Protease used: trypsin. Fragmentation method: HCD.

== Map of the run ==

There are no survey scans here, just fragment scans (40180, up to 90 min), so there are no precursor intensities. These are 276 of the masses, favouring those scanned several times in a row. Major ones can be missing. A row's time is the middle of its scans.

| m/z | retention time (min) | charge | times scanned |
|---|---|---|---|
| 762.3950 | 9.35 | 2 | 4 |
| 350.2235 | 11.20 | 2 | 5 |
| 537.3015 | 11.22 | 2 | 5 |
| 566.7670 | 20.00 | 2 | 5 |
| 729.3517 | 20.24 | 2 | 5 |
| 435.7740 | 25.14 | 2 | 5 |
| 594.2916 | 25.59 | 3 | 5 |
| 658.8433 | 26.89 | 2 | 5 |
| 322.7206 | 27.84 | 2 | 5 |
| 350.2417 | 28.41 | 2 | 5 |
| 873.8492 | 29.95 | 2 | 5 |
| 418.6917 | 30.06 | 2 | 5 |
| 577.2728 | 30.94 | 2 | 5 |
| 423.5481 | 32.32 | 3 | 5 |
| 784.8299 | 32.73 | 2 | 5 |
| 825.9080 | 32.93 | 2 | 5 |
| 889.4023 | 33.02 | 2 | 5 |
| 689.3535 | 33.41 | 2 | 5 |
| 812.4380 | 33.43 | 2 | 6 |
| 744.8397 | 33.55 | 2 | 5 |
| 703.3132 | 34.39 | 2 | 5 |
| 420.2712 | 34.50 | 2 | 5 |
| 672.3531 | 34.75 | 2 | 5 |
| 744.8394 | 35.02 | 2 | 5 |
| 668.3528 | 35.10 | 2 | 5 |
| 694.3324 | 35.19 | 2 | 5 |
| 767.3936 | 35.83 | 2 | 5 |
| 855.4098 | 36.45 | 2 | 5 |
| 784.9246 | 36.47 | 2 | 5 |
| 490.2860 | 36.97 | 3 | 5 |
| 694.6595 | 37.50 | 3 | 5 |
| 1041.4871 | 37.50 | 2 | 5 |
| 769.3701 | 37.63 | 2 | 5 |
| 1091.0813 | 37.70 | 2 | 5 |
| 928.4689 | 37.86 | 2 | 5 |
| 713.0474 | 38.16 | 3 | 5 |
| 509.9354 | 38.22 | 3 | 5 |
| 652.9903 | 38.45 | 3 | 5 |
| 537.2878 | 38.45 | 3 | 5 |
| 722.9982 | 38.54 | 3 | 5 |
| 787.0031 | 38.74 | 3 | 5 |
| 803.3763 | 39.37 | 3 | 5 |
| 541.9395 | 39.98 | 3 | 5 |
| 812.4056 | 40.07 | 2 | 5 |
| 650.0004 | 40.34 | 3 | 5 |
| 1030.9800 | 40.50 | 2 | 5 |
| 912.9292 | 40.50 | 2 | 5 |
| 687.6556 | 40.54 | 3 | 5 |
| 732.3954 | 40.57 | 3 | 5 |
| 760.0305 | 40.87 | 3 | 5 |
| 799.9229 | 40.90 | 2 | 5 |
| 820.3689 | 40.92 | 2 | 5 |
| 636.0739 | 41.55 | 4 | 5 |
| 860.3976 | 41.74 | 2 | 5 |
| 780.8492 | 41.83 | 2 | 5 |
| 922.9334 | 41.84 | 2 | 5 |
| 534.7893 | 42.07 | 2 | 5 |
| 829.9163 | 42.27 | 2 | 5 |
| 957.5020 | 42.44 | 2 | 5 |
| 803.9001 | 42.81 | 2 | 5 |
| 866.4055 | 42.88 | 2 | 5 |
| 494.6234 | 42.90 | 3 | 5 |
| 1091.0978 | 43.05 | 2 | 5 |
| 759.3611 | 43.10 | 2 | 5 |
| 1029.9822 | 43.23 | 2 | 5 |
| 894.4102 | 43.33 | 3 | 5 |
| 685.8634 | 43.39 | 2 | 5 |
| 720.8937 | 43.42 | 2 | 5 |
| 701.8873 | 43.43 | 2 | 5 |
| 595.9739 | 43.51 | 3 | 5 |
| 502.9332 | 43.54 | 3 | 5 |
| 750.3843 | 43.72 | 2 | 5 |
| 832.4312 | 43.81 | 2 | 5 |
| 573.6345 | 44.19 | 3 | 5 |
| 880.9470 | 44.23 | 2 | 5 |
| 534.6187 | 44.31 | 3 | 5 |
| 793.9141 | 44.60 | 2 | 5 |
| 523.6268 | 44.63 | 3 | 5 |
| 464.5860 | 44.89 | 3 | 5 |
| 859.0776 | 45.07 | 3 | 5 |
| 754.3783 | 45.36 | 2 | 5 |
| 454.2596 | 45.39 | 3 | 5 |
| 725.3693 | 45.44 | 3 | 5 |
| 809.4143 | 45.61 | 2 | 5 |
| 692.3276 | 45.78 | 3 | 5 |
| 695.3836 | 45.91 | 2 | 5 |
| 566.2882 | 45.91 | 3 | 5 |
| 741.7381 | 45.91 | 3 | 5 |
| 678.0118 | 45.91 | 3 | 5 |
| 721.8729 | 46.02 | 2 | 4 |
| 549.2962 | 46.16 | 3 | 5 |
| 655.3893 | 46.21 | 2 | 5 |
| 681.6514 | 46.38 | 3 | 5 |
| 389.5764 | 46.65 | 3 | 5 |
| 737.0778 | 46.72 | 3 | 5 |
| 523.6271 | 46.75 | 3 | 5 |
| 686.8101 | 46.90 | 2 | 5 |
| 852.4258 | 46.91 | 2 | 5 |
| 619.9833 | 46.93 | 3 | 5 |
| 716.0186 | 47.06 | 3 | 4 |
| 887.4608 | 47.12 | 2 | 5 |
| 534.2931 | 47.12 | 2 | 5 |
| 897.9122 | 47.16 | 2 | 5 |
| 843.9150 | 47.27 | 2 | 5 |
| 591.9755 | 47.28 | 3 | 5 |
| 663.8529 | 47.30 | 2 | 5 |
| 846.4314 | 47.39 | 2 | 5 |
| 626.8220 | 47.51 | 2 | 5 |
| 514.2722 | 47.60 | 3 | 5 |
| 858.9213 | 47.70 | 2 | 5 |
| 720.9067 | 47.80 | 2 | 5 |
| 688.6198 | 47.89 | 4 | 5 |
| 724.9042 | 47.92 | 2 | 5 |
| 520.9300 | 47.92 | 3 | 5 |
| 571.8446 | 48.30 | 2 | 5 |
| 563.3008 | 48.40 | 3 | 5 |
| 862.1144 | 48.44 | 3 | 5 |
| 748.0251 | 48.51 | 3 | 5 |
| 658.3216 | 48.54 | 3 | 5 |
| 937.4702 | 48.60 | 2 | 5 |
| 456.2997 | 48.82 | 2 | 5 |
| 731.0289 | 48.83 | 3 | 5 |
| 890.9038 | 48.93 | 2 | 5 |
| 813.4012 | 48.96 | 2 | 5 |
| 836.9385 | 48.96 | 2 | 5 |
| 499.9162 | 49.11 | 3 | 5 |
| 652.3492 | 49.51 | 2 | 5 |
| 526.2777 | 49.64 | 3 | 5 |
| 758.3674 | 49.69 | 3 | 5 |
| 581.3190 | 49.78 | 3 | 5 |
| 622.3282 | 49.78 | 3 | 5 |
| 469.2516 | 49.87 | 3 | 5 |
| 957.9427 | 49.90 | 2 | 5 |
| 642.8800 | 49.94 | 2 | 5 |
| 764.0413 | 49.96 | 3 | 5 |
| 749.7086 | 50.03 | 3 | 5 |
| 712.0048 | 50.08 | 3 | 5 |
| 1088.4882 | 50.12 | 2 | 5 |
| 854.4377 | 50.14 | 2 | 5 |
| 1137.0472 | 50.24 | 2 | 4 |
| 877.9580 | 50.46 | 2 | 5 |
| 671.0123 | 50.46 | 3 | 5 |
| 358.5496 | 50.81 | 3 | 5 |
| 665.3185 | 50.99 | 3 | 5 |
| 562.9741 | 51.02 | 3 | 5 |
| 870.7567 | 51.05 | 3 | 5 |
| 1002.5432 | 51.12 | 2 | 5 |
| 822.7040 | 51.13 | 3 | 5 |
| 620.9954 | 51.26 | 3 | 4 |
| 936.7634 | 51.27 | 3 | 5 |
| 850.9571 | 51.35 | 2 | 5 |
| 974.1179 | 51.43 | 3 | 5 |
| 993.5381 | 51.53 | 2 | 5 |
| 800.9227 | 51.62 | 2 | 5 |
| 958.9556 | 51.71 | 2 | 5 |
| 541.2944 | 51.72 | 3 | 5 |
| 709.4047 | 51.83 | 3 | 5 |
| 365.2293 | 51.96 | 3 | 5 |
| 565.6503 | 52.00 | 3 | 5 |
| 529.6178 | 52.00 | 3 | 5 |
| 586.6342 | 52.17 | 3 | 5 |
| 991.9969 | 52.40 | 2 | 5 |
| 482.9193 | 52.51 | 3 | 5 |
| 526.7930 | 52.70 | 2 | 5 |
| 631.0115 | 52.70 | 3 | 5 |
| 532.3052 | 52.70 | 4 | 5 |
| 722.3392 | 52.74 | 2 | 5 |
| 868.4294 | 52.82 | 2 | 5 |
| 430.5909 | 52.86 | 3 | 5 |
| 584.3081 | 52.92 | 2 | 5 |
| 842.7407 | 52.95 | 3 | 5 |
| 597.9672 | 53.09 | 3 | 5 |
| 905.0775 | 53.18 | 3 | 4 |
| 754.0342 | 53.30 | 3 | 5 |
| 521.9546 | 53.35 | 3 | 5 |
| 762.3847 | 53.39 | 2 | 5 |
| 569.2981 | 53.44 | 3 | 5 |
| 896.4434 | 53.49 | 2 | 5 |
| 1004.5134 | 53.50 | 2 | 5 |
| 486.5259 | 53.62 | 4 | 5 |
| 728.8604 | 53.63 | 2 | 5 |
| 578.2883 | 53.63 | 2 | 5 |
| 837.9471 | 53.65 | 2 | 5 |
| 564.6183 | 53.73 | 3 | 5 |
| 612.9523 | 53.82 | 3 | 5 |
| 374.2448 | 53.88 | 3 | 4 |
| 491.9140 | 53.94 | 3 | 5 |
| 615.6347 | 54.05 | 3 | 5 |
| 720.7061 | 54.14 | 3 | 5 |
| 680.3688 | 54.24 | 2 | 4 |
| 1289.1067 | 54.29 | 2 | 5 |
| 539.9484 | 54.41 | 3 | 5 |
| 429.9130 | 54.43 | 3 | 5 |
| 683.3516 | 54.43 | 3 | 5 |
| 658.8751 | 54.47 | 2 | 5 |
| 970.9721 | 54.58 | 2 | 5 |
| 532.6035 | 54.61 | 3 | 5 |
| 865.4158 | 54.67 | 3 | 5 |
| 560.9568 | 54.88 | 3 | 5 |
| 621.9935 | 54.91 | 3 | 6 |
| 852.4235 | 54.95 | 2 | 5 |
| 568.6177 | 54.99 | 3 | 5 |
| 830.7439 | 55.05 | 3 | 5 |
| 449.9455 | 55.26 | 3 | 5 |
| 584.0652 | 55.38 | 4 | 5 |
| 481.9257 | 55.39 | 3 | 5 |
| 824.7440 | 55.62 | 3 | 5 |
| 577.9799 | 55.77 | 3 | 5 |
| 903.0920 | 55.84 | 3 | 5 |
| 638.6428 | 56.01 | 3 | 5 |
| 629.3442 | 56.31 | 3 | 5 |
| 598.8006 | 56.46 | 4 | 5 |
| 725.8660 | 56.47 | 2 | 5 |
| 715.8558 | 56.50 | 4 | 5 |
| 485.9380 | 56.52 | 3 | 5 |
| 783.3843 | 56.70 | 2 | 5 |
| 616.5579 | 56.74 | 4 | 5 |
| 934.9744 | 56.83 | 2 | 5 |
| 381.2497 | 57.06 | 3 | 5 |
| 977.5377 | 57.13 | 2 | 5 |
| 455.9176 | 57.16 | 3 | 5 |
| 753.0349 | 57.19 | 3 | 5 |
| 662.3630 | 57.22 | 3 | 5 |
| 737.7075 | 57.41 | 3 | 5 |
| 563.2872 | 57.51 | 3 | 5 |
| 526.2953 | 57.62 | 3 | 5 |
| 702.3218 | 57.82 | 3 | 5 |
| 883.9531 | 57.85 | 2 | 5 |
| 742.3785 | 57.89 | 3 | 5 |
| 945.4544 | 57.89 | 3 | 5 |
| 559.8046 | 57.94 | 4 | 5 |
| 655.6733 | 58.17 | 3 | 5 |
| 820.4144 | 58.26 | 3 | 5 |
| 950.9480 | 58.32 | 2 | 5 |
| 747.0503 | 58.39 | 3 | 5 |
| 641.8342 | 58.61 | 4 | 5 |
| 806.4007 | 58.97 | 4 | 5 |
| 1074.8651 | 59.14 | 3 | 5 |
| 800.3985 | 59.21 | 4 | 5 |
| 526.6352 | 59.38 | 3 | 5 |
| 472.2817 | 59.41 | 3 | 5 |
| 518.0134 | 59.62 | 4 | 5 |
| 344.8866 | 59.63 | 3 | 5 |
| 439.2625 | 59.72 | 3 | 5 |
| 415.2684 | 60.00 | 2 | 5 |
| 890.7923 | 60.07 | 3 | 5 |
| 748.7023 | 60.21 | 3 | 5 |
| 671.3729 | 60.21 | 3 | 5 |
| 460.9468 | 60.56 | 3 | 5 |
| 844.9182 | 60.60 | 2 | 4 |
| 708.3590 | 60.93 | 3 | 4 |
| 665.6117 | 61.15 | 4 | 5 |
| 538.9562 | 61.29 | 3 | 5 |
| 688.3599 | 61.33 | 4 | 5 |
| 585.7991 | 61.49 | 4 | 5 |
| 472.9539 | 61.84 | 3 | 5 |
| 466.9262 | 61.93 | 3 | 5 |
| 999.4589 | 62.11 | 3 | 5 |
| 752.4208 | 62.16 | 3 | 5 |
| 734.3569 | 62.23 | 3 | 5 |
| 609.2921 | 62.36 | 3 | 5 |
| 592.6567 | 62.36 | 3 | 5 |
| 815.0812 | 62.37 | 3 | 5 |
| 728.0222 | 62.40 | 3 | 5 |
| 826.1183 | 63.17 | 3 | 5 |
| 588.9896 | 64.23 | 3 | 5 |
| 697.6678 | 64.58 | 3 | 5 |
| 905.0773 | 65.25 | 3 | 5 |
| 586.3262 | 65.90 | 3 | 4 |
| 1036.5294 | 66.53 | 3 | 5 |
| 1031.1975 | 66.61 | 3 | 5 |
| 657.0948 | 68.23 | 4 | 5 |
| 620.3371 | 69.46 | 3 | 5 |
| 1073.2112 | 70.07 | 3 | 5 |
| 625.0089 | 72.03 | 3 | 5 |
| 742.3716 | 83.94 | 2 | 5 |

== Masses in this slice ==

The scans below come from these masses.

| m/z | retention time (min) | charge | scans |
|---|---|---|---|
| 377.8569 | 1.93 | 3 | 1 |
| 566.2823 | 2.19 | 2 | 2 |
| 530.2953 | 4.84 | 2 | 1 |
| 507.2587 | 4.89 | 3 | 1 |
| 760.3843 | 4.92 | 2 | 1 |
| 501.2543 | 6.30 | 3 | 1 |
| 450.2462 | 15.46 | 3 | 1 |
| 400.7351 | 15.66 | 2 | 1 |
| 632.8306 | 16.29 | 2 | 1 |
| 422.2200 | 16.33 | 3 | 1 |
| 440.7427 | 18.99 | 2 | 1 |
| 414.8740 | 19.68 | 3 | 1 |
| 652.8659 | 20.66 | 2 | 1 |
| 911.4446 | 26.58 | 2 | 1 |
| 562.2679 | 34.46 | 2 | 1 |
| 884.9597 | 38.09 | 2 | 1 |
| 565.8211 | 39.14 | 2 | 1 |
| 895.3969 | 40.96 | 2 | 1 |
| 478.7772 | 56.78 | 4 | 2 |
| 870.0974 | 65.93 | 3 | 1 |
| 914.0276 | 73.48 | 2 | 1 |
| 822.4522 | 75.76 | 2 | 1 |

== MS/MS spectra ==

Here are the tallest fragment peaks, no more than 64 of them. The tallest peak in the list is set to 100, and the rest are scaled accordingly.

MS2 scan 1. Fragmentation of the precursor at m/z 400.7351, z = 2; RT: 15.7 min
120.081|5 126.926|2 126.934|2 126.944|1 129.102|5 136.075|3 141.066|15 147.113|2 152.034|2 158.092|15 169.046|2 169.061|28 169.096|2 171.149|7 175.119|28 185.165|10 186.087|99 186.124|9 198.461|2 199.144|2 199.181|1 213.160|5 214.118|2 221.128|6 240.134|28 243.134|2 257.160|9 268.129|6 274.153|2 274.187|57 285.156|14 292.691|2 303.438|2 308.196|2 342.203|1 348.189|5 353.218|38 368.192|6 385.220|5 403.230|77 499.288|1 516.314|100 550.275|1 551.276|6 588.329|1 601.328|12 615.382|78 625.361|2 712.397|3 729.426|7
Ion assignments: 175.119 [y1], 274.187 [y2], 403.230 [y3], 516.314 [y4], 615.382 [y5], 308.196 [y5++], 729.426 [y6], 186.087 [b2], 285.156 [b3], 385.220 [y3-H2O], 499.288 [y4-NH3], 712.397 [y6-NH3], 169.061 [b2-NH3], 268.129 [b3-NH3], 158.092 [a2], 257.160 [a3], 185.165 [internal-VI-CO], 186.124 [internal-NV-CO], 213.160 [internal-VI], 214.118 [internal-NV], 243.134 [internal-IE], 342.203 [internal-VIE]
Best candidate: ANVIEVR
Chance of being right: 95%

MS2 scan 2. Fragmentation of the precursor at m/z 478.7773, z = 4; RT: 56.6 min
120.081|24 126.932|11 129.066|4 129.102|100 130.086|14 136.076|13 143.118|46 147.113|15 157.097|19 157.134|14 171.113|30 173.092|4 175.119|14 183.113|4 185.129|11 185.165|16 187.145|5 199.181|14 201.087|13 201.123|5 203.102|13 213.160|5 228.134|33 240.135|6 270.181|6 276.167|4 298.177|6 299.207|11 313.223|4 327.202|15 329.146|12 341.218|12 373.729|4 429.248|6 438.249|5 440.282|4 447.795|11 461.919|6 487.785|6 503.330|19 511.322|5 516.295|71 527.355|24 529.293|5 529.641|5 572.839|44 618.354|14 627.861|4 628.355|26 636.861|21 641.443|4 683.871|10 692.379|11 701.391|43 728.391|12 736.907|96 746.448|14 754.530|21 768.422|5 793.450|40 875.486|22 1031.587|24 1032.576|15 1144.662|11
Ion assignments: 175.119 [y1], 276.167 [y2], 503.330 [y4], 618.354 [y5], 746.448 [y6], 373.729 [y6++], 875.486 [y7], 438.249 [y7++], 487.785 [y8++], 1031.587 [y9], 516.295 [y9++], 1144.662 [y10], 572.839 [y10++], 636.861 [y11++], 701.391 [y12++], 736.907 [y13++], 793.450 [y14++], 529.293 [y14+++], 171.113 [b2], 228.134 [b3], 327.202 [b4], 440.282 [b5], 511.322 [b6], 768.422 [b8], 429.248 [y7-H2O++], 627.861 [y11-H2O++], 628.355 [y11-NH3++], 692.379 [y12-H2O++], 728.391 [y13-NH3++], 143.118 [a2], 299.207 [a4], 129.066 [internal-AG], 129.102 [internal-GV-CO], 157.097 [internal-GV], 157.134 [internal-IA-CO], 173.092 [internal-AE-CO], 183.113 [internal-VT-H2O], 185.129 [internal-IA], 185.165 [internal-VI-CO], 201.087 [internal-AE], 201.123 [internal-VT], 213.160 [internal-VI], 270.181 [internal-GVI], 329.146 [internal-AEQ], 341.218 [internal-AGVI]
Best candidate: VAGVIAEQLGVEKDKVTR
Chance of being right: 99%

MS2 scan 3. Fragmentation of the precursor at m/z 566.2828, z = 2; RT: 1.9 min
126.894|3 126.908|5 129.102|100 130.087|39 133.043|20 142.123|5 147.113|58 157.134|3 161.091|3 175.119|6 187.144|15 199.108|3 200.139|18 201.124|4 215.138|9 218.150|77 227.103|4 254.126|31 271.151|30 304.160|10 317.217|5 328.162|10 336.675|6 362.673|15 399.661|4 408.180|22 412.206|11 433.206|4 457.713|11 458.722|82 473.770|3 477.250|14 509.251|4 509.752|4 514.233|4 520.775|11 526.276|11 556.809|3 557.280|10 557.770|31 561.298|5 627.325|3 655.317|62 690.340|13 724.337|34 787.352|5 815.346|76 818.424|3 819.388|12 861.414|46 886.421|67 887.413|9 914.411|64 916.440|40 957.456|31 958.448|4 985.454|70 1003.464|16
Ion assignments: 147.113 [y1], 218.150 [y2], 317.217 [y3], 477.250 [y4], 861.414 [y8], 271.151 [b2], 526.276 [b5], 655.317 [b6], 328.162 [b6++], 815.346 [b7], 408.180 [b7++], 914.411 [b8], 457.713 [b8++], 985.454 [b9], 129.102 [y1-H2O], 130.087 [y1-NH3], 200.139 [y2-H2O], 201.124 [y2-NH3], 254.126 [b2-NH3], 509.251 [b5-NH3], 399.661 [b7-NH3++], 627.325 [a6], 787.352 [a7], 886.421 [a8], 957.456 [a9], 557.280 [parent-H2O++], 557.770 [parent-NH3++], 133.043 [imm. C(cam)]
Best candidate: NRPSAEC[Carbamidomethyl]VAK
Chance of being right: 99%

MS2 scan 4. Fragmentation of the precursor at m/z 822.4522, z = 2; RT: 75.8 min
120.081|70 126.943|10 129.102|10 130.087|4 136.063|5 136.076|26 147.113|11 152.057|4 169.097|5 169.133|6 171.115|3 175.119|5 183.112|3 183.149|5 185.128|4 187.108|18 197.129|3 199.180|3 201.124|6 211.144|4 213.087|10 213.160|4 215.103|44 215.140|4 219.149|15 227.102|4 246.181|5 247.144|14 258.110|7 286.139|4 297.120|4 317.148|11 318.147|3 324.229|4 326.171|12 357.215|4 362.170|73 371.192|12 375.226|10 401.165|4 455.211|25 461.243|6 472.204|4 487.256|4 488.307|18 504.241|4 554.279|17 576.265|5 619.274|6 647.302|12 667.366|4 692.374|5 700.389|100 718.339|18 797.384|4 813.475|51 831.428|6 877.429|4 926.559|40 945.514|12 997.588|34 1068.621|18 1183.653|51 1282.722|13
Ion assignments: 147.113 [y1], 246.181 [y2], 375.226 [y3], 488.307 [y4], 700.389 [y6], 813.475 [y7], 926.559 [y8], 997.588 [y9], 1068.621 [y10], 1183.653 [y11], 1282.722 [y12], 215.103 [b2], 362.170 [b3], 461.243 [b4], 576.265 [b5], 647.302 [b6], 718.339 [b7], 831.428 [b8], 129.102 [y1-H2O], 130.087 [y1-NH3], 357.215 [y3-H2O], 187.108 [a2], 183.149 [internal-LP-CO], 185.128 [internal-AL], 211.144 [internal-LP], 213.087 [internal-PD], 219.149 [internal-VF-CO], 247.144 [internal-VF], 258.110 [internal-DAA], 286.139 [internal-VDA], 324.229 [internal-LLP], 326.171 [internal-LPD], 371.192 [internal-DAAL], 455.211 [internal-PDIE], 554.279 [internal-PDIEV], 120.081 [imm. F]
Best candidate: DVFVDAALLPDIEVK
Chance of being right: 99%

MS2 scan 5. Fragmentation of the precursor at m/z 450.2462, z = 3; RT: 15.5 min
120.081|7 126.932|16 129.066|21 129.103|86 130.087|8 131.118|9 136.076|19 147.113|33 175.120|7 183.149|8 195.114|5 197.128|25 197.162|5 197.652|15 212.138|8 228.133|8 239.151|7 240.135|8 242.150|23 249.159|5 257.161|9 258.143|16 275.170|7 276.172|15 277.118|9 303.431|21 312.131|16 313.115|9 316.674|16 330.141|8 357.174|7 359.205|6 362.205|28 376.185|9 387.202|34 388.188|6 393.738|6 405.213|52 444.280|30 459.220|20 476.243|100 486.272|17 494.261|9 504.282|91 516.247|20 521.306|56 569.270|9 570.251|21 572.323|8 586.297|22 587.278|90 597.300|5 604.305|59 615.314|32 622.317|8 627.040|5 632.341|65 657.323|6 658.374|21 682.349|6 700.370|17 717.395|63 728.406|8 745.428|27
Ion assignments: 147.113 [y1], 275.170 [y2], 362.205 [y3], 476.243 [y4], 604.305 [y5], 717.395 [y6], 359.205 [y6++], 276.172 [b2], 405.213 [b3], 504.282 [b4], 632.341 [b5], 316.674 [b5++], 745.428 [b6], 494.261 [b8++], 129.103 [y1-H2O], 130.087 [y1-NH3], 257.161 [y2-H2O], 258.143 [y2-NH3], 459.220 [y4-NH3], 586.297 [y5-H2O], 587.278 [y5-NH3], 700.370 [y6-NH3], 387.202 [b3-H2O], 388.188 [b3-NH3], 486.272 [b4-H2O], 615.314 [b5-NH3], 728.406 [b6-NH3], 228.133 [internal-VQ], 242.150 [internal-QL], 277.118 [internal-FE], 312.131 [internal-QNS-H2O], 330.141 [internal-QNS], 357.174 [internal-EVQ], 376.185 [internal-FEV], 120.081 [imm. F]
Best candidate: KFEVQLQNSQK
Chance of being right: 99%

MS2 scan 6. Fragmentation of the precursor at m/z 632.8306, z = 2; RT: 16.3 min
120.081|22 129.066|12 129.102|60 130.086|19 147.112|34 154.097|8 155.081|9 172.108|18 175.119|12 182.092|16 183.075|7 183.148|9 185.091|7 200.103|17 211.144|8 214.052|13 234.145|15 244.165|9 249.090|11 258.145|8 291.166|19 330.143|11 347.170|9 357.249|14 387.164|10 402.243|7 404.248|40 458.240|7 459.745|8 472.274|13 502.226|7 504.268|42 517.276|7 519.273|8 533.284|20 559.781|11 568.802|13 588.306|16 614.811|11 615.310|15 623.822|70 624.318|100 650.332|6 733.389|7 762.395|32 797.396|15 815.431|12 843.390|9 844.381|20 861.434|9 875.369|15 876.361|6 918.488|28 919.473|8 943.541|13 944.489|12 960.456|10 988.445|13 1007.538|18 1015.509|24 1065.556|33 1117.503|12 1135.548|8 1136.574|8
Ion assignments: 147.112 [y1], 234.145 [y2], 291.166 [y3], 404.248 [y4], 519.273 [y5], 762.395 [y7], 918.488 [y9], 459.745 [y9++], 1065.556 [y10], 533.284 [y10++], 1136.574 [y11], 568.802 [y11++], 200.103 [b2], 347.170 [b3], 559.781 [b11++], 129.102 [y1-H2O], 130.086 [y1-NH3], 182.092 [b2-H2O], 183.075 [b2-NH3], 330.143 [b3-NH3], 387.164 [b4-NH3], 843.390 [b8-H2O], 844.381 [b8-NH3], 172.108 [a2], 623.822 [parent-H2O++], 624.318 [parent-NH3++], 258.145 [internal-IGS], 120.081 [imm. F]
Best candidate: QAFGVKDDIGSK
Chance of being right: 99%

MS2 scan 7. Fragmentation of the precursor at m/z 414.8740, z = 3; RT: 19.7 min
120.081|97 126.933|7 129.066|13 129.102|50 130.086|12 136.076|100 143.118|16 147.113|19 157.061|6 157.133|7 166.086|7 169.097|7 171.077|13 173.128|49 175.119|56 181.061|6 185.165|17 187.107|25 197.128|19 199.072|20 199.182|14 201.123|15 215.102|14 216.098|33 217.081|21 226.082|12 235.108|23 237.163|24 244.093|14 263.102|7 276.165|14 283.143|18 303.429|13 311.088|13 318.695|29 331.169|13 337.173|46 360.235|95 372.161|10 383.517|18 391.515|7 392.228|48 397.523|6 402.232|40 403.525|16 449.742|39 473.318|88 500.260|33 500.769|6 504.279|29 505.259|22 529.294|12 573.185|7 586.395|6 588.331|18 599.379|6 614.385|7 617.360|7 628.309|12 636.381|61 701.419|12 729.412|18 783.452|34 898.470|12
Ion assignments: 175.119 [y1], 360.235 [y3], 473.318 [y4], 237.163 [y4++], 636.381 [y5], 318.695 [y5++], 783.452 [y6], 392.228 [y6++], 898.470 [y7], 449.742 [y7++], 244.093 [b2], 226.082 [b2-H2O], 216.098 [a2], 199.072 [internal-TD-H2O], 217.081 [internal-TD], 235.108 [internal-DF-CO], 263.102 [internal-DF], 120.081 [imm. F], 136.076 [imm. Y]
Best candidate: NETDFYLGKR
Chance of being right: 99%

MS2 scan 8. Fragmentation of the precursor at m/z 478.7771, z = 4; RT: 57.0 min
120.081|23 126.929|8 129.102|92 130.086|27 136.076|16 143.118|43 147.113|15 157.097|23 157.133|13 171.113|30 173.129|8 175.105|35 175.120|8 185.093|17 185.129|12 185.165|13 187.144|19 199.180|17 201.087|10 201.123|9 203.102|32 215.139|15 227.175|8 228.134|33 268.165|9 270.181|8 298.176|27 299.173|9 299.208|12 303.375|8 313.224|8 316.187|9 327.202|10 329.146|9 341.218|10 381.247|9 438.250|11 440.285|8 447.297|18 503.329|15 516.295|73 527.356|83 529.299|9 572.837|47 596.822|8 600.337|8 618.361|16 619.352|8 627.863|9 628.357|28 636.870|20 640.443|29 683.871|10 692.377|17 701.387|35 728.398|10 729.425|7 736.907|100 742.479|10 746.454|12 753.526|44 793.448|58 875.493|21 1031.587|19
Same precursor as scan 2 and at about the same time. The peaks in common include that scan's y9, y9++, y10++, y11++, y12++, y13++, y14++ and y14+++.
Ion assignments: 175.120 [y1], 503.329 [y4], 618.361 [y5], 746.454 [y6], 875.493 [y7], 438.250 [y7++], 1031.587 [y9], 516.295 [y9++], 572.837 [y10++], 636.870 [y11++], 701.387 [y12++], 736.907 [y13++], 793.448 [y14++], 529.299 [y14+++], 171.113 [b2], 228.134 [b3], 327.202 [b4], 440.285 [b5], 729.425 [y6-NH3], 627.863 [y11-H2O++], 628.357 [y11-NH3++], 692.377 [y12-H2O++], 728.398 [y13-NH3++], 143.118 [a2], 299.208 [a4], 129.102 [internal-GV-CO], 157.097 [internal-GV], 157.133 [internal-IA-CO], 173.129 [internal-VT-CO], 185.129 [internal-IA], 201.087 [internal-AE], 201.123 [internal-VT], 270.181 [internal-GVI], 299.173 [internal-QLG], 329.146 [internal-AEQ], 341.218 [internal-AGVI]
Best candidate: VAGVIAEQLGVEKDKVTR
Chance of being right: 99%

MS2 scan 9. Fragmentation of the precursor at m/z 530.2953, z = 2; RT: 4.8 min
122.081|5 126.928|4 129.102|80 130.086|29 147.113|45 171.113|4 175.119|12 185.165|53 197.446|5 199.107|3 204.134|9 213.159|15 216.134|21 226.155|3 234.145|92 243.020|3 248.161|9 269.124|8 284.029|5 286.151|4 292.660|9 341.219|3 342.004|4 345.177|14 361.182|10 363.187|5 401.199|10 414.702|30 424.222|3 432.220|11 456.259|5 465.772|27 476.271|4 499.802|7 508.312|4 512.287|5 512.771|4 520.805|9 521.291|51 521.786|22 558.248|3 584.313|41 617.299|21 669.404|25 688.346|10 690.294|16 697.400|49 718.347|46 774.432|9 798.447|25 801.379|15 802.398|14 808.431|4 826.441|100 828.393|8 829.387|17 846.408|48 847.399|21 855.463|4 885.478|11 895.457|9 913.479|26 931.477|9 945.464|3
Ion assignments: 147.113 [y1], 234.145 [y2], 363.187 [y3], 476.271 [y4], 774.432 [y7], 465.772 [y8++], 286.151 [b2], 456.259 [b4], 584.313 [b5], 292.660 [b5++], 697.400 [b6], 826.441 [b7], 913.479 [b8], 129.102 [y1-H2O], 130.086 [y1-NH3], 216.134 [y2-H2O], 345.177 [y3-H2O], 269.124 [b2-NH3], 808.431 [b7-H2O], 895.457 [b8-H2O], 669.404 [a6], 798.447 [a7], 885.478 [a8], 521.291 [parent-H2O++], 521.786 [parent-NH3++], 171.113 [internal-VA]
Best candidate: ERVAQLESK
Chance of being right: 99%

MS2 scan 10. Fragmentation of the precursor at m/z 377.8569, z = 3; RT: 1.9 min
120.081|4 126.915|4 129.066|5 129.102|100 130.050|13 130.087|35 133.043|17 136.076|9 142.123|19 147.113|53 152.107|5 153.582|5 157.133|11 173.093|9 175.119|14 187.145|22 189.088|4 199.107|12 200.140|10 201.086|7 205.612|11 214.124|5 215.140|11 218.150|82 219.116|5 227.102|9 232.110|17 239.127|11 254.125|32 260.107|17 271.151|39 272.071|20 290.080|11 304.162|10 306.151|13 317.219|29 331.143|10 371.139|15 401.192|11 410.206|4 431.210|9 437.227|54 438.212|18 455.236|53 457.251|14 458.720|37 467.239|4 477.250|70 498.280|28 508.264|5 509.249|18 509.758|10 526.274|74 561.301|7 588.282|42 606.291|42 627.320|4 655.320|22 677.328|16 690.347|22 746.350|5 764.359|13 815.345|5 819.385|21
The same neutral mass as scan 3, at another charge and at about the same time. The peaks in common include that scan's b2, b5, b6, b7, y1, y2, y3 and y4.
Ion assignments: 147.113 [y1], 218.150 [y2], 317.219 [y3], 477.250 [y4], 239.127 [y4++], 606.291 [y5], 677.328 [y6], 764.359 [y7], 431.210 [y8++], 271.151 [b2], 455.236 [b4], 526.274 [b5], 655.320 [b6], 815.345 [b7], 129.102 [y1-H2O], 130.087 [y1-NH3], 200.140 [y2-H2O], 588.282 [y5-H2O], 746.350 [y7-H2O], 254.125 [b2-NH3], 437.227 [b4-H2O], 438.212 [b4-NH3], 219.116 [b4-H2O++], 508.264 [b5-H2O], 509.249 [b5-NH3], 498.280 [a5], 627.320 [a6], 173.093 [internal-AE-CO], 201.086 [internal-AE], 232.110 [internal-C[Carbamidomethyl]V-CO], 260.107 [internal-C[Carbamidomethyl]V], 272.071 [internal-EC[Carbamidomethyl]-H2O], 290.080 [internal-EC[Carbamidomethyl]], 331.143 [internal-C[Carbamidomethyl]VA], 133.043 [imm. C(cam)]
Best candidate: NRPSAEC[Carbamidomethyl]VAK
Chance of being right: 99%

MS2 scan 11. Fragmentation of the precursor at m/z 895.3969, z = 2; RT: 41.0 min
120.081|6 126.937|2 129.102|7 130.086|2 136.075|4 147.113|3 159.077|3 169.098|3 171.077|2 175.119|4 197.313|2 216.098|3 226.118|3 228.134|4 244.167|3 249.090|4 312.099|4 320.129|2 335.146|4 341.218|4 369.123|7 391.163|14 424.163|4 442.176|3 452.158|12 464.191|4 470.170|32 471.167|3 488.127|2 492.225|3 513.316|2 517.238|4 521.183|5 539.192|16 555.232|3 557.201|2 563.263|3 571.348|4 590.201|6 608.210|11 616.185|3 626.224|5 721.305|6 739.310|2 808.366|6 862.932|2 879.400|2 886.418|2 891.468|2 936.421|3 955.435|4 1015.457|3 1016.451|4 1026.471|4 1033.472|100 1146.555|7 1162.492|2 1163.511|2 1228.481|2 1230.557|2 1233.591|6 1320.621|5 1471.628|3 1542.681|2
Ion assignments: 175.119 [y1], 335.146 [y2], 464.191 [y3], 563.263 [y4], 808.366 [y7], 879.400 [y8], 936.421 [y9], 1033.472 [y10], 517.238 [y10++], 1146.555 [y11], 1233.591 [y12], 1320.621 [y13], 312.099 [b3], 369.123 [b4], 470.170 [b5], 557.201 [b6], 1015.457 [y10-H2O], 1016.451 [y10-NH3], 452.158 [b5-H2O], 539.192 [b6-H2O], 626.224 [b7-H2O], 739.310 [b8-H2O], 442.176 [a5], 159.077 [internal-GT], 169.098 [internal-PA], 216.098 [internal-GAS], 226.118 [internal-PAG]
Best candidate: C[Pyro-carbamidomethyl]PAGTSSLPGASSAVEC[Carbamidomethyl]R
Chance of being right: 70%

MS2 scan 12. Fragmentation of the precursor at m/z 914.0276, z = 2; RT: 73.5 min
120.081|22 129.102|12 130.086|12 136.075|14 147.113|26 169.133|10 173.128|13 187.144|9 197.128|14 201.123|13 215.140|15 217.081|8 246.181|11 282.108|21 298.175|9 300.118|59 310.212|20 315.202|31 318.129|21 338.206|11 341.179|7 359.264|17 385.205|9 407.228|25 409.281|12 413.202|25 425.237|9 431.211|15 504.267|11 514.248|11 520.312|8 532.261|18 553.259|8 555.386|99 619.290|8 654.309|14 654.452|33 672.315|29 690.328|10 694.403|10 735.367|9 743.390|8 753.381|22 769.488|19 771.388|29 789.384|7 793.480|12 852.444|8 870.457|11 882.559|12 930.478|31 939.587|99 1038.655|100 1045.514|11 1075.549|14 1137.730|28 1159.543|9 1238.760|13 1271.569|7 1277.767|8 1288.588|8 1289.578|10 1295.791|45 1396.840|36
Ion assignments: 147.113 [y1], 246.181 [y2], 359.264 [y3], 555.386 [y5], 654.452 [y6], 769.488 [y7], 882.559 [y8], 939.587 [y9], 1038.655 [y10], 1137.730 [y11], 1238.760 [y12], 1295.791 [y13], 1396.840 [y14], 217.081 [b2], 318.129 [b3], 431.211 [b4], 532.261 [b5], 690.328 [b7], 129.102 [y1-H2O], 130.086 [y1-NH3], 300.118 [b3-H2O], 413.202 [b4-H2O], 514.248 [b5-H2O], 672.315 [b7-H2O], 771.388 [b8-H2O], 870.457 [b9-H2O], 504.267 [a5], 169.133 [internal-VP-CO], 173.128 [internal-TV-CO], 187.144 [internal-TL-CO], 197.128 [internal-VP], 201.123 [internal-TV], 215.140 [internal-TL], 310.212 [internal-PVL], 385.205 [internal-VGLD], 409.281 [internal-VPVL], 425.237 [internal-LDVP]
Best candidate: DTTLTGTVVGLDVPVLVK
Chance of being right: 99%

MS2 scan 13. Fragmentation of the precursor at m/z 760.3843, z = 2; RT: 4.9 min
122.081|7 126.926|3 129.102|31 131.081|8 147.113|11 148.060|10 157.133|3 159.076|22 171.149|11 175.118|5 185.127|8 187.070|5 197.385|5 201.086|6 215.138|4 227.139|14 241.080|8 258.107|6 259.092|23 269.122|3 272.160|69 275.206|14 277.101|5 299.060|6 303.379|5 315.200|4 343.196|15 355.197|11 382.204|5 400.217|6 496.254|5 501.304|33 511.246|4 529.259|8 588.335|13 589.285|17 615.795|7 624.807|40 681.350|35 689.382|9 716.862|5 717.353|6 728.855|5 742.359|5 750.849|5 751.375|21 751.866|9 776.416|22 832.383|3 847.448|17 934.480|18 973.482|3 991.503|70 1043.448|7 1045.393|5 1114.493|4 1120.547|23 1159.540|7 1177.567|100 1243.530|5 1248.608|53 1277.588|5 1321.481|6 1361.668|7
Ion assignments: 147.113 [y1], 275.206 [y2], 501.304 [y4], 588.335 [y5], 689.382 [y6], 776.416 [y7], 847.448 [y8], 934.480 [y9], 991.503 [y10], 496.254 [y10++], 1120.547 [y11], 1177.567 [y12], 589.285 [y12++], 1248.608 [y13], 624.807 [y13++], 1361.668 [y14], 681.350 [y14++], 716.862 [y15++], 159.076 [b2], 272.160 [b3], 343.196 [b4], 400.217 [b5], 529.259 [b6], 129.102 [y1-H2O], 973.482 [y10-H2O], 1159.540 [y12-H2O], 615.795 [y13-H2O++], 382.204 [b5-H2O], 511.246 [b6-H2O], 131.081 [a2], 315.200 [a4], 751.375 [parent-H2O++], 751.866 [parent-NH3++], 157.133 [internal-AL-CO], 185.127 [internal-AL], 187.070 [internal-GE], 258.107 [internal-AGE], 355.197 [internal-PEK]
Best candidate: SALAGEGSASTSPEKK
Chance of being right: 99%

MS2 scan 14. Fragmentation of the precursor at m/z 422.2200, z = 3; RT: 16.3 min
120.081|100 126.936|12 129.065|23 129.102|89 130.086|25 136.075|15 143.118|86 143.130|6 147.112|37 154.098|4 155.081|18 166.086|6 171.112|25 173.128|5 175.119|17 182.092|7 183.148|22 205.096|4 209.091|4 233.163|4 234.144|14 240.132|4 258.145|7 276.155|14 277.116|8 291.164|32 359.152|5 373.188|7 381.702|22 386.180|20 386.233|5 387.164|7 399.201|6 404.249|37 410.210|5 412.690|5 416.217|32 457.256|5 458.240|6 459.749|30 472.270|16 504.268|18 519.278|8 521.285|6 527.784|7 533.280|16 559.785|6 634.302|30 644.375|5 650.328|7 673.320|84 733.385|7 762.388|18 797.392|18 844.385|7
Same neutral mass as scan 6, at another charge and at about the same time. The peaks in common include scan 6's y1, y2, y3, y4, y5, y9++ and y10++.
Ion assignments: 147.112 [y1], 234.144 [y2], 291.164 [y3], 404.249 [y4], 519.278 [y5], 634.302 [y6], 381.702 [y7++], 459.749 [y9++], 533.280 [y10++], 129.102 [y1-H2O], 130.086 [y1-NH3], 373.188 [y7-NH3++], 182.092 [b2-H2O], 386.180 [b4-H2O], 387.164 [b4-NH3], 844.385 [b8-NH3], 416.217 [parent-H2O+++], 143.118 [internal-IG-CO], 171.112 [internal-IG], 205.096 [internal-FG], 240.132 [internal-IGS-H2O], 258.145 [internal-IGS], 359.152 [internal-KDD], 120.081 [imm. F]
Best candidate: QAFGVKDDIGSK
Chance of being right: 90%

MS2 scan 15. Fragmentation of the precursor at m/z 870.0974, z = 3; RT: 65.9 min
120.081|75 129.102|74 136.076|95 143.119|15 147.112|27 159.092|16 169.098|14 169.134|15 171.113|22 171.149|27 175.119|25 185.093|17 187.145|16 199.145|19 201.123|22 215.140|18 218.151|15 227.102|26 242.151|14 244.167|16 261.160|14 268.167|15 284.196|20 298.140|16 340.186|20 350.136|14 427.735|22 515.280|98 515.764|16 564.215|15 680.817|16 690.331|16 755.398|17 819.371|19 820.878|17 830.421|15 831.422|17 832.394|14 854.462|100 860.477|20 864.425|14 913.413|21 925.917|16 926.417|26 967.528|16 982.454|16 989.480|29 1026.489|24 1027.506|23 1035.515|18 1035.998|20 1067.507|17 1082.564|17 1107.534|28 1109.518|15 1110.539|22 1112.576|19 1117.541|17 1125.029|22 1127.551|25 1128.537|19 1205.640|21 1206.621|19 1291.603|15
Ion assignments: 147.112 [y1], 218.151 [y2], 515.280 [y5], 854.462 [y8], 427.735 [y8++], 967.528 [y9], 1082.564 [y10], 268.167 [b3], 913.413 [b8], 1026.489 [b9], 1127.551 [b10], 129.102 [y1-H2O], 201.123 [y2-NH3], 1109.518 [b10-H2O], 298.140 [internal-PAE], 340.186 [internal-LPE], 350.136 [internal-SFD], 120.081 [imm. F], 136.076 [imm. Y]
Best candidate: LPGYHESEITYSFDLPEIPAEAK selected as M+2
Chance of being right: 90%

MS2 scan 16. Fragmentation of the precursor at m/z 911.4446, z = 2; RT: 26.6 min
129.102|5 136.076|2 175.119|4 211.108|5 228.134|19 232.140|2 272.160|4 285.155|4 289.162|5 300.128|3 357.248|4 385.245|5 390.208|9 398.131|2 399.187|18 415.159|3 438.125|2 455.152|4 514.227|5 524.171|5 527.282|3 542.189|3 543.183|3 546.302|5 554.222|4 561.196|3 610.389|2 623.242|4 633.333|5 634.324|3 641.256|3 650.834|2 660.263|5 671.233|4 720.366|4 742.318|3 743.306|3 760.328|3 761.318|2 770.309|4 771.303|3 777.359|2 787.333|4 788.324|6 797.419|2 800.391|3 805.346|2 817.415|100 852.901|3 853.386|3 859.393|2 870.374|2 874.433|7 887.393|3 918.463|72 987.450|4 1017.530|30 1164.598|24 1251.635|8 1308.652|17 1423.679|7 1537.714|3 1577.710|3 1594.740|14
Ion assignments: 175.119 [y1], 232.140 [y2], 289.162 [y3], 390.208 [y4], 546.302 [y6], 633.333 [y7], 720.366 [y8], 817.415 [y9], 918.463 [y10], 1017.530 [y11], 1164.598 [y12], 1251.635 [y13], 1308.652 [y14], 1423.679 [y15], 1537.714 [y16], 1594.740 [y17], 228.134 [b2], 285.155 [b3], 514.227 [b5], 805.346 [b8], 800.391 [y9-NH3], 1577.710 [y17-NH3], 852.901 [y18-H2O++], 853.386 [y18-NH3++], 211.108 [b2-NH3], 554.222 [b6-NH3], 641.256 [b7-NH3], 787.333 [b8-H2O], 788.324 [b8-NH3], 887.393 [b9-NH3], 987.450 [b10-H2O], 300.128 [internal-QGN], 415.159 [internal-QGND]
Best candidate: VQGNDGSFVTPSSGVTGGR
Chance of being right: 99%

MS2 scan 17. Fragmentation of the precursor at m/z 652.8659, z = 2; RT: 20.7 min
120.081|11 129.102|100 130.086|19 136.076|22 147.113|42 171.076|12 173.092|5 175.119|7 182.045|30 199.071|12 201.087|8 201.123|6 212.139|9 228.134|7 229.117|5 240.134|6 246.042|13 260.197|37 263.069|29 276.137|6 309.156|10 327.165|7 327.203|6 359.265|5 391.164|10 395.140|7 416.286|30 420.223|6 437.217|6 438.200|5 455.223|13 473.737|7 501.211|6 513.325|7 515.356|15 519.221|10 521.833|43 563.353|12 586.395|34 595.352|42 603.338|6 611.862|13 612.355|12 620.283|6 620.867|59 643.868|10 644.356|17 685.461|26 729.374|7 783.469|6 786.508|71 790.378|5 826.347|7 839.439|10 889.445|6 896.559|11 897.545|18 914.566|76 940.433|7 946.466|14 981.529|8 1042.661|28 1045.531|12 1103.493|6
Ion assignments: 147.113 [y1], 260.197 [y2], 359.265 [y3], 416.286 [y4], 515.356 [y5], 586.395 [y6], 685.461 [y7], 786.508 [y8], 914.566 [y9], 1042.661 [y10], 521.833 [y10++], 595.352 [y11++], 263.069 [b2], 391.164 [b3], 519.221 [b4], 790.378 [b7], 889.445 [b8], 946.466 [b9], 473.737 [b9++], 1045.531 [b10], 129.102 [y1-H2O], 130.086 [y1-NH3], 896.559 [y9-H2O], 897.545 [y9-NH3], 513.325 [y10-NH3++], 563.353 [y11-CH4SO++], 199.071 [b2-CH4SO], 327.165 [b3-CH4SO], 455.223 [b4-CH4SO], 501.211 [b4-H2O], 981.529 [b10-CH4SO], 620.867 [parent-CH4SO++], 644.356 [parent-NH3++], 201.123 [internal-TV], 228.134 [internal-AVG], 276.137 [internal-M[Oxidation]K], 327.203 [internal-VAVG]
Best candidate: DM[Oxidation]KQTVAVGVIK
Chance of being right: 99%

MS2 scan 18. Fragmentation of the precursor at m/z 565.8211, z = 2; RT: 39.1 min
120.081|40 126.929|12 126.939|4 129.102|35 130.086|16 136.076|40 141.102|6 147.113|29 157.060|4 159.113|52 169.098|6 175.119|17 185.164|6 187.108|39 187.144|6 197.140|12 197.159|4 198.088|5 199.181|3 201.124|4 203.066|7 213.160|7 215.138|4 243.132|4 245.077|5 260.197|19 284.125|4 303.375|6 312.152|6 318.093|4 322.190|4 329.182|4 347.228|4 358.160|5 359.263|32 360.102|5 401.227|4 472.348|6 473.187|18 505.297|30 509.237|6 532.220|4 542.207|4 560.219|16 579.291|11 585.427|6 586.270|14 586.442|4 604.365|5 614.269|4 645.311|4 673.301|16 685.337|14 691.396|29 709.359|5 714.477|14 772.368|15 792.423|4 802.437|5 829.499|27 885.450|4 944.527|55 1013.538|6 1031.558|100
Ion assignments: 147.113 [y1], 260.197 [y2], 359.263 [y3], 472.348 [y4], 585.427 [y5], 714.477 [y6], 829.499 [y7], 944.527 [y8], 1031.558 [y9], 187.108 [b2], 772.368 [b7], 129.102 [y1-H2O], 130.086 [y1-NH3], 1013.538 [y9-H2O], 169.098 [b2-H2O], 284.125 [b3-H2O], 159.113 [a2], 185.164 [internal-IV-CO], 203.066 [internal-SD], 213.160 [internal-IV], 215.138 [internal-EL-CO], 243.132 [internal-EL], 245.077 [internal-DE], 318.093 [internal-SDD], 358.160 [internal-DEL], 360.102 [internal-DDE], 473.187 [internal-DDEL]
Best candidate: VSDDELIVIK
Chance of being right: 99%

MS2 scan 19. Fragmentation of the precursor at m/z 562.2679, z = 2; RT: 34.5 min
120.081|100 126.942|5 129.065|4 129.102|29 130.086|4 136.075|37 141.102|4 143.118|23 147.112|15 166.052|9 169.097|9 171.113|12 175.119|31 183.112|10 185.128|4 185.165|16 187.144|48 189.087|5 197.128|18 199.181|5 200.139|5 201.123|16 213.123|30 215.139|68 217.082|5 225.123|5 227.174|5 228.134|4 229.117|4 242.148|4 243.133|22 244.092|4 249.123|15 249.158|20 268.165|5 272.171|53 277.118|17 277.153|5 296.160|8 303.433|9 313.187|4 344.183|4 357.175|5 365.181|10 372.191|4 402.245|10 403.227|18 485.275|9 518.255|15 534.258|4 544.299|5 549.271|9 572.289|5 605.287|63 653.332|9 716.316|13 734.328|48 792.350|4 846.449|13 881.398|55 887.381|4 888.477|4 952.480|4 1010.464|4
Ion assignments: 175.119 [y1], 403.227 [y3], 518.255 [y4], 605.287 [y5], 734.328 [y6], 881.398 [y7], 243.133 [b2], 716.316 [y6-H2O], 225.123 [b2-H2O], 372.191 [b3-H2O], 215.139 [a2], 189.087 [internal-ES-CO], 201.123 [internal-DL-CO], 217.082 [internal-ES], 229.117 [internal-DL], 249.123 [internal-FE-CO], 277.118 [internal-FE], 120.081 [imm. F]
Best candidate: ELFESDLDR
Chance of being right: 95%

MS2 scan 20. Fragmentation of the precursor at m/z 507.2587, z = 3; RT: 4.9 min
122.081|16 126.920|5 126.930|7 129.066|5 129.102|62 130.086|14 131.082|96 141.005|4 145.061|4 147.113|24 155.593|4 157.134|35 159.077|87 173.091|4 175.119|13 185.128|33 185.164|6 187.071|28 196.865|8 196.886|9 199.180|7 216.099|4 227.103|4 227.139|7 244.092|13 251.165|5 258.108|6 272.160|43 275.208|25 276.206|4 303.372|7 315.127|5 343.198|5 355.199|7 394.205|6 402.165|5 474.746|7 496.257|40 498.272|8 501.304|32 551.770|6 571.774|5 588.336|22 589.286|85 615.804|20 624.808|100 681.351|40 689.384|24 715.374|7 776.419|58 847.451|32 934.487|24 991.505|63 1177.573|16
Same neutral mass as scan 13, at another charge and at about the same time. Recurring here: scan 13's y8, y9, y10, y10++, y12, y12++, y13++ and y14++.
Ion assignments: 147.113 [y1], 275.208 [y2], 501.304 [y4], 588.336 [y5], 689.384 [y6], 776.419 [y7], 847.451 [y8], 934.487 [y9], 991.505 [y10], 496.257 [y10++], 1177.573 [y12], 589.286 [y12++], 624.808 [y13++], 681.351 [y14++], 159.077 [b2], 272.160 [b3], 343.198 [b4], 129.102 [y1-H2O], 130.086 [y1-NH3], 551.770 [y11-H2O++], 615.804 [y13-H2O++], 131.082 [a2], 129.066 [internal-AG], 145.061 [internal-GS], 157.134 [internal-AL-CO], 185.128 [internal-AL], 187.071 [internal-GE], 216.099 [internal-GSA], 227.103 [internal-PE], 244.092 [internal-GEG], 258.108 [internal-AGE], 355.199 [internal-PEK]
Best candidate: SALAGEGSASTSPEKK
Chance of being right: 99%

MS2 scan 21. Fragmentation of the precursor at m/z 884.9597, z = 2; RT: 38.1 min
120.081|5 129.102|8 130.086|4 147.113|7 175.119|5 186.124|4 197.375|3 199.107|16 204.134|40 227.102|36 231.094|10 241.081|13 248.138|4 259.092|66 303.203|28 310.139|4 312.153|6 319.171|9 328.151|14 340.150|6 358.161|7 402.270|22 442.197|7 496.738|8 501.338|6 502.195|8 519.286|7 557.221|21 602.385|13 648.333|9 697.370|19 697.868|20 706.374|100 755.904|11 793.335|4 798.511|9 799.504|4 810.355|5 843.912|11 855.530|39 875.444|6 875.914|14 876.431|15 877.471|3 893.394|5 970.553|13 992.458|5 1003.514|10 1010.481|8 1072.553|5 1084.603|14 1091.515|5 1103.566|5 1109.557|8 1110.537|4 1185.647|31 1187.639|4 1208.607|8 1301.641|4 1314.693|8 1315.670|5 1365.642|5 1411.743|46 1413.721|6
Ion assignments: 147.113 [y1], 204.134 [y2], 303.203 [y3], 402.270 [y4], 501.338 [y5], 602.385 [y6], 798.511 [y8], 855.530 [y9], 970.553 [y10], 1084.603 [y11], 1185.647 [y12], 1314.693 [y13], 1411.743 [y14], 706.374 [y14++], 755.904 [y15++], 259.092 [b2], 358.161 [b3], 129.102 [y1-H2O], 130.086 [y1-NH3], 186.124 [y2-H2O], 697.370 [y14-H2O++], 697.868 [y14-NH3++], 241.081 [b2-H2O], 340.150 [b3-H2O], 231.094 [a2], 876.431 [parent-NH3++], 199.107 [internal-PE-CO], 227.102 [internal-PE], 310.139 [internal-PET-H2O], 328.151 [internal-PET], 557.221 [internal-PETND]
Best candidate: EEVPETNDGPVTVVVGK
Chance of being right: 90%

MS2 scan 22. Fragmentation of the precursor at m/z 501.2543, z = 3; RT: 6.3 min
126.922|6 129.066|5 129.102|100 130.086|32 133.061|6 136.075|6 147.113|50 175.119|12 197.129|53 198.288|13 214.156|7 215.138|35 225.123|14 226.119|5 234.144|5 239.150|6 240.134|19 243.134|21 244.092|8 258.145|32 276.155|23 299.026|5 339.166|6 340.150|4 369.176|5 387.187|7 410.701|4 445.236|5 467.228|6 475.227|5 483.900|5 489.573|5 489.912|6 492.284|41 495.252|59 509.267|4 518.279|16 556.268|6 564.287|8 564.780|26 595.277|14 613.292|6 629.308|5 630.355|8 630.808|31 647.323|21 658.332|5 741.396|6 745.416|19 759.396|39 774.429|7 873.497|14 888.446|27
Ion assignments: 147.113 [y1], 276.155 [y2], 518.279 [y4], 647.323 [y5], 445.236 [y7++], 509.267 [y8++], 630.808 [y10++], 613.292 [b5], 129.102 [y1-H2O], 130.086 [y1-NH3], 258.145 [y2-H2O], 387.187 [y3-H2O], 629.308 [y5-H2O], 564.287 [y9-H2O++], 564.780 [y9-NH3++], 225.123 [b2-NH3], 339.166 [b3-H2O], 340.150 [b3-NH3], 467.228 [b4-H2O], 595.277 [b5-H2O], 214.156 [a2], 495.252 [parent-H2O+++], 215.138 [internal-EL-CO], 243.134 [internal-EL], 244.092 [internal-DQ]
Best candidate: QLDQQNKELEEK
Chance of being right: 99%

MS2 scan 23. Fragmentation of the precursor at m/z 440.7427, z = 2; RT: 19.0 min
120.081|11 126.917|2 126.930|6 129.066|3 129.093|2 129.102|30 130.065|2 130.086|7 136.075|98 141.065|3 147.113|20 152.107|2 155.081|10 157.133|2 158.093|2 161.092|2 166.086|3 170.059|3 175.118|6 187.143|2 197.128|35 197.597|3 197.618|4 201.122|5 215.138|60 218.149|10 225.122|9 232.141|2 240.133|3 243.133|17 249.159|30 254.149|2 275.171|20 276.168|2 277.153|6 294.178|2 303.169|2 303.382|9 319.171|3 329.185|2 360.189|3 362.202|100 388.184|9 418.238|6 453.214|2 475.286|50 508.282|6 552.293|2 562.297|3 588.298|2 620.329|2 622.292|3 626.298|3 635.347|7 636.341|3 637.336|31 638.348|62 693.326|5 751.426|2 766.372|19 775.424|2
Ion assignments: 147.113 [y1], 218.149 [y2], 275.171 [y3], 362.202 [y4], 475.286 [y5], 638.348 [y6], 751.426 [y7], 243.133 [b2], 129.102 [y1-H2O], 130.086 [y1-NH3], 201.122 [y2-NH3], 225.122 [b2-H2O], 388.184 [b3-H2O], 588.298 [b5-H2O], 215.138 [a2], 129.066 [internal-GA], 249.159 [internal-LY-CO], 277.153 [internal-LY], 136.075 [imm. Y]
Best candidate: ELYISGAK
Chance of being right: 99%

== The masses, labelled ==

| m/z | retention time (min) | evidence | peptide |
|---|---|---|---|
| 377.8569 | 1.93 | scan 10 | NRPSAEC[Carbamidomethyl]VAK |
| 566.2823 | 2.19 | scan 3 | NRPSAEC[Carbamidomethyl]VAK |
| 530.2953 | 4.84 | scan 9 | ERVAQLESK |
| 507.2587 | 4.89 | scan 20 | SALAGEGSASTSPEKK |
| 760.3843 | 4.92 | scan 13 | SALAGEGSASTSPEKK |
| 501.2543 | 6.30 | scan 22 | QLDQQNKELEEK |
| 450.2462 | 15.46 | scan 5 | KFEVQLQNSQK |
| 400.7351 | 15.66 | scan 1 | ANVIEVR |
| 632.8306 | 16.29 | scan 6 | QAFGVKDDIGSK |
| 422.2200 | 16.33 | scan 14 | QAFGVKDDIGSK |
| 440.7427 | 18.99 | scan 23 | ELYISGAK |
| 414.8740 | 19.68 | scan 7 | NETDFYLGKR |
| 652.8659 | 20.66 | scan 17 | DM[Oxidation]KQTVAVGVIK |
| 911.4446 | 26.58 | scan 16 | VQGNDGSFVTPSSGVTGGR |
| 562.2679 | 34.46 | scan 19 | ELFESDLDR |
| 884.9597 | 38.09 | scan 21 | EEVPETNDGPVTVVVGK |
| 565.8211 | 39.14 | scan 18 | VSDDELIVIK |
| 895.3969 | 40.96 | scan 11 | C[Pyro-carbamidomethyl]PAGTSSLPGASSAVEC[Carbamidomethyl]R (uncertain) |
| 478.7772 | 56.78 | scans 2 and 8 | VAGVIAEQLGVEKDKVTR |
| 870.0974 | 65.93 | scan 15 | LPGYHESEITYSFDLPEIPAEAK selected as M+2 |
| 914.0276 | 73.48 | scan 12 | DTTLTGTVVGLDVPVLVK |
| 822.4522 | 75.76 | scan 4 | DVFVDAALLPDIEVK |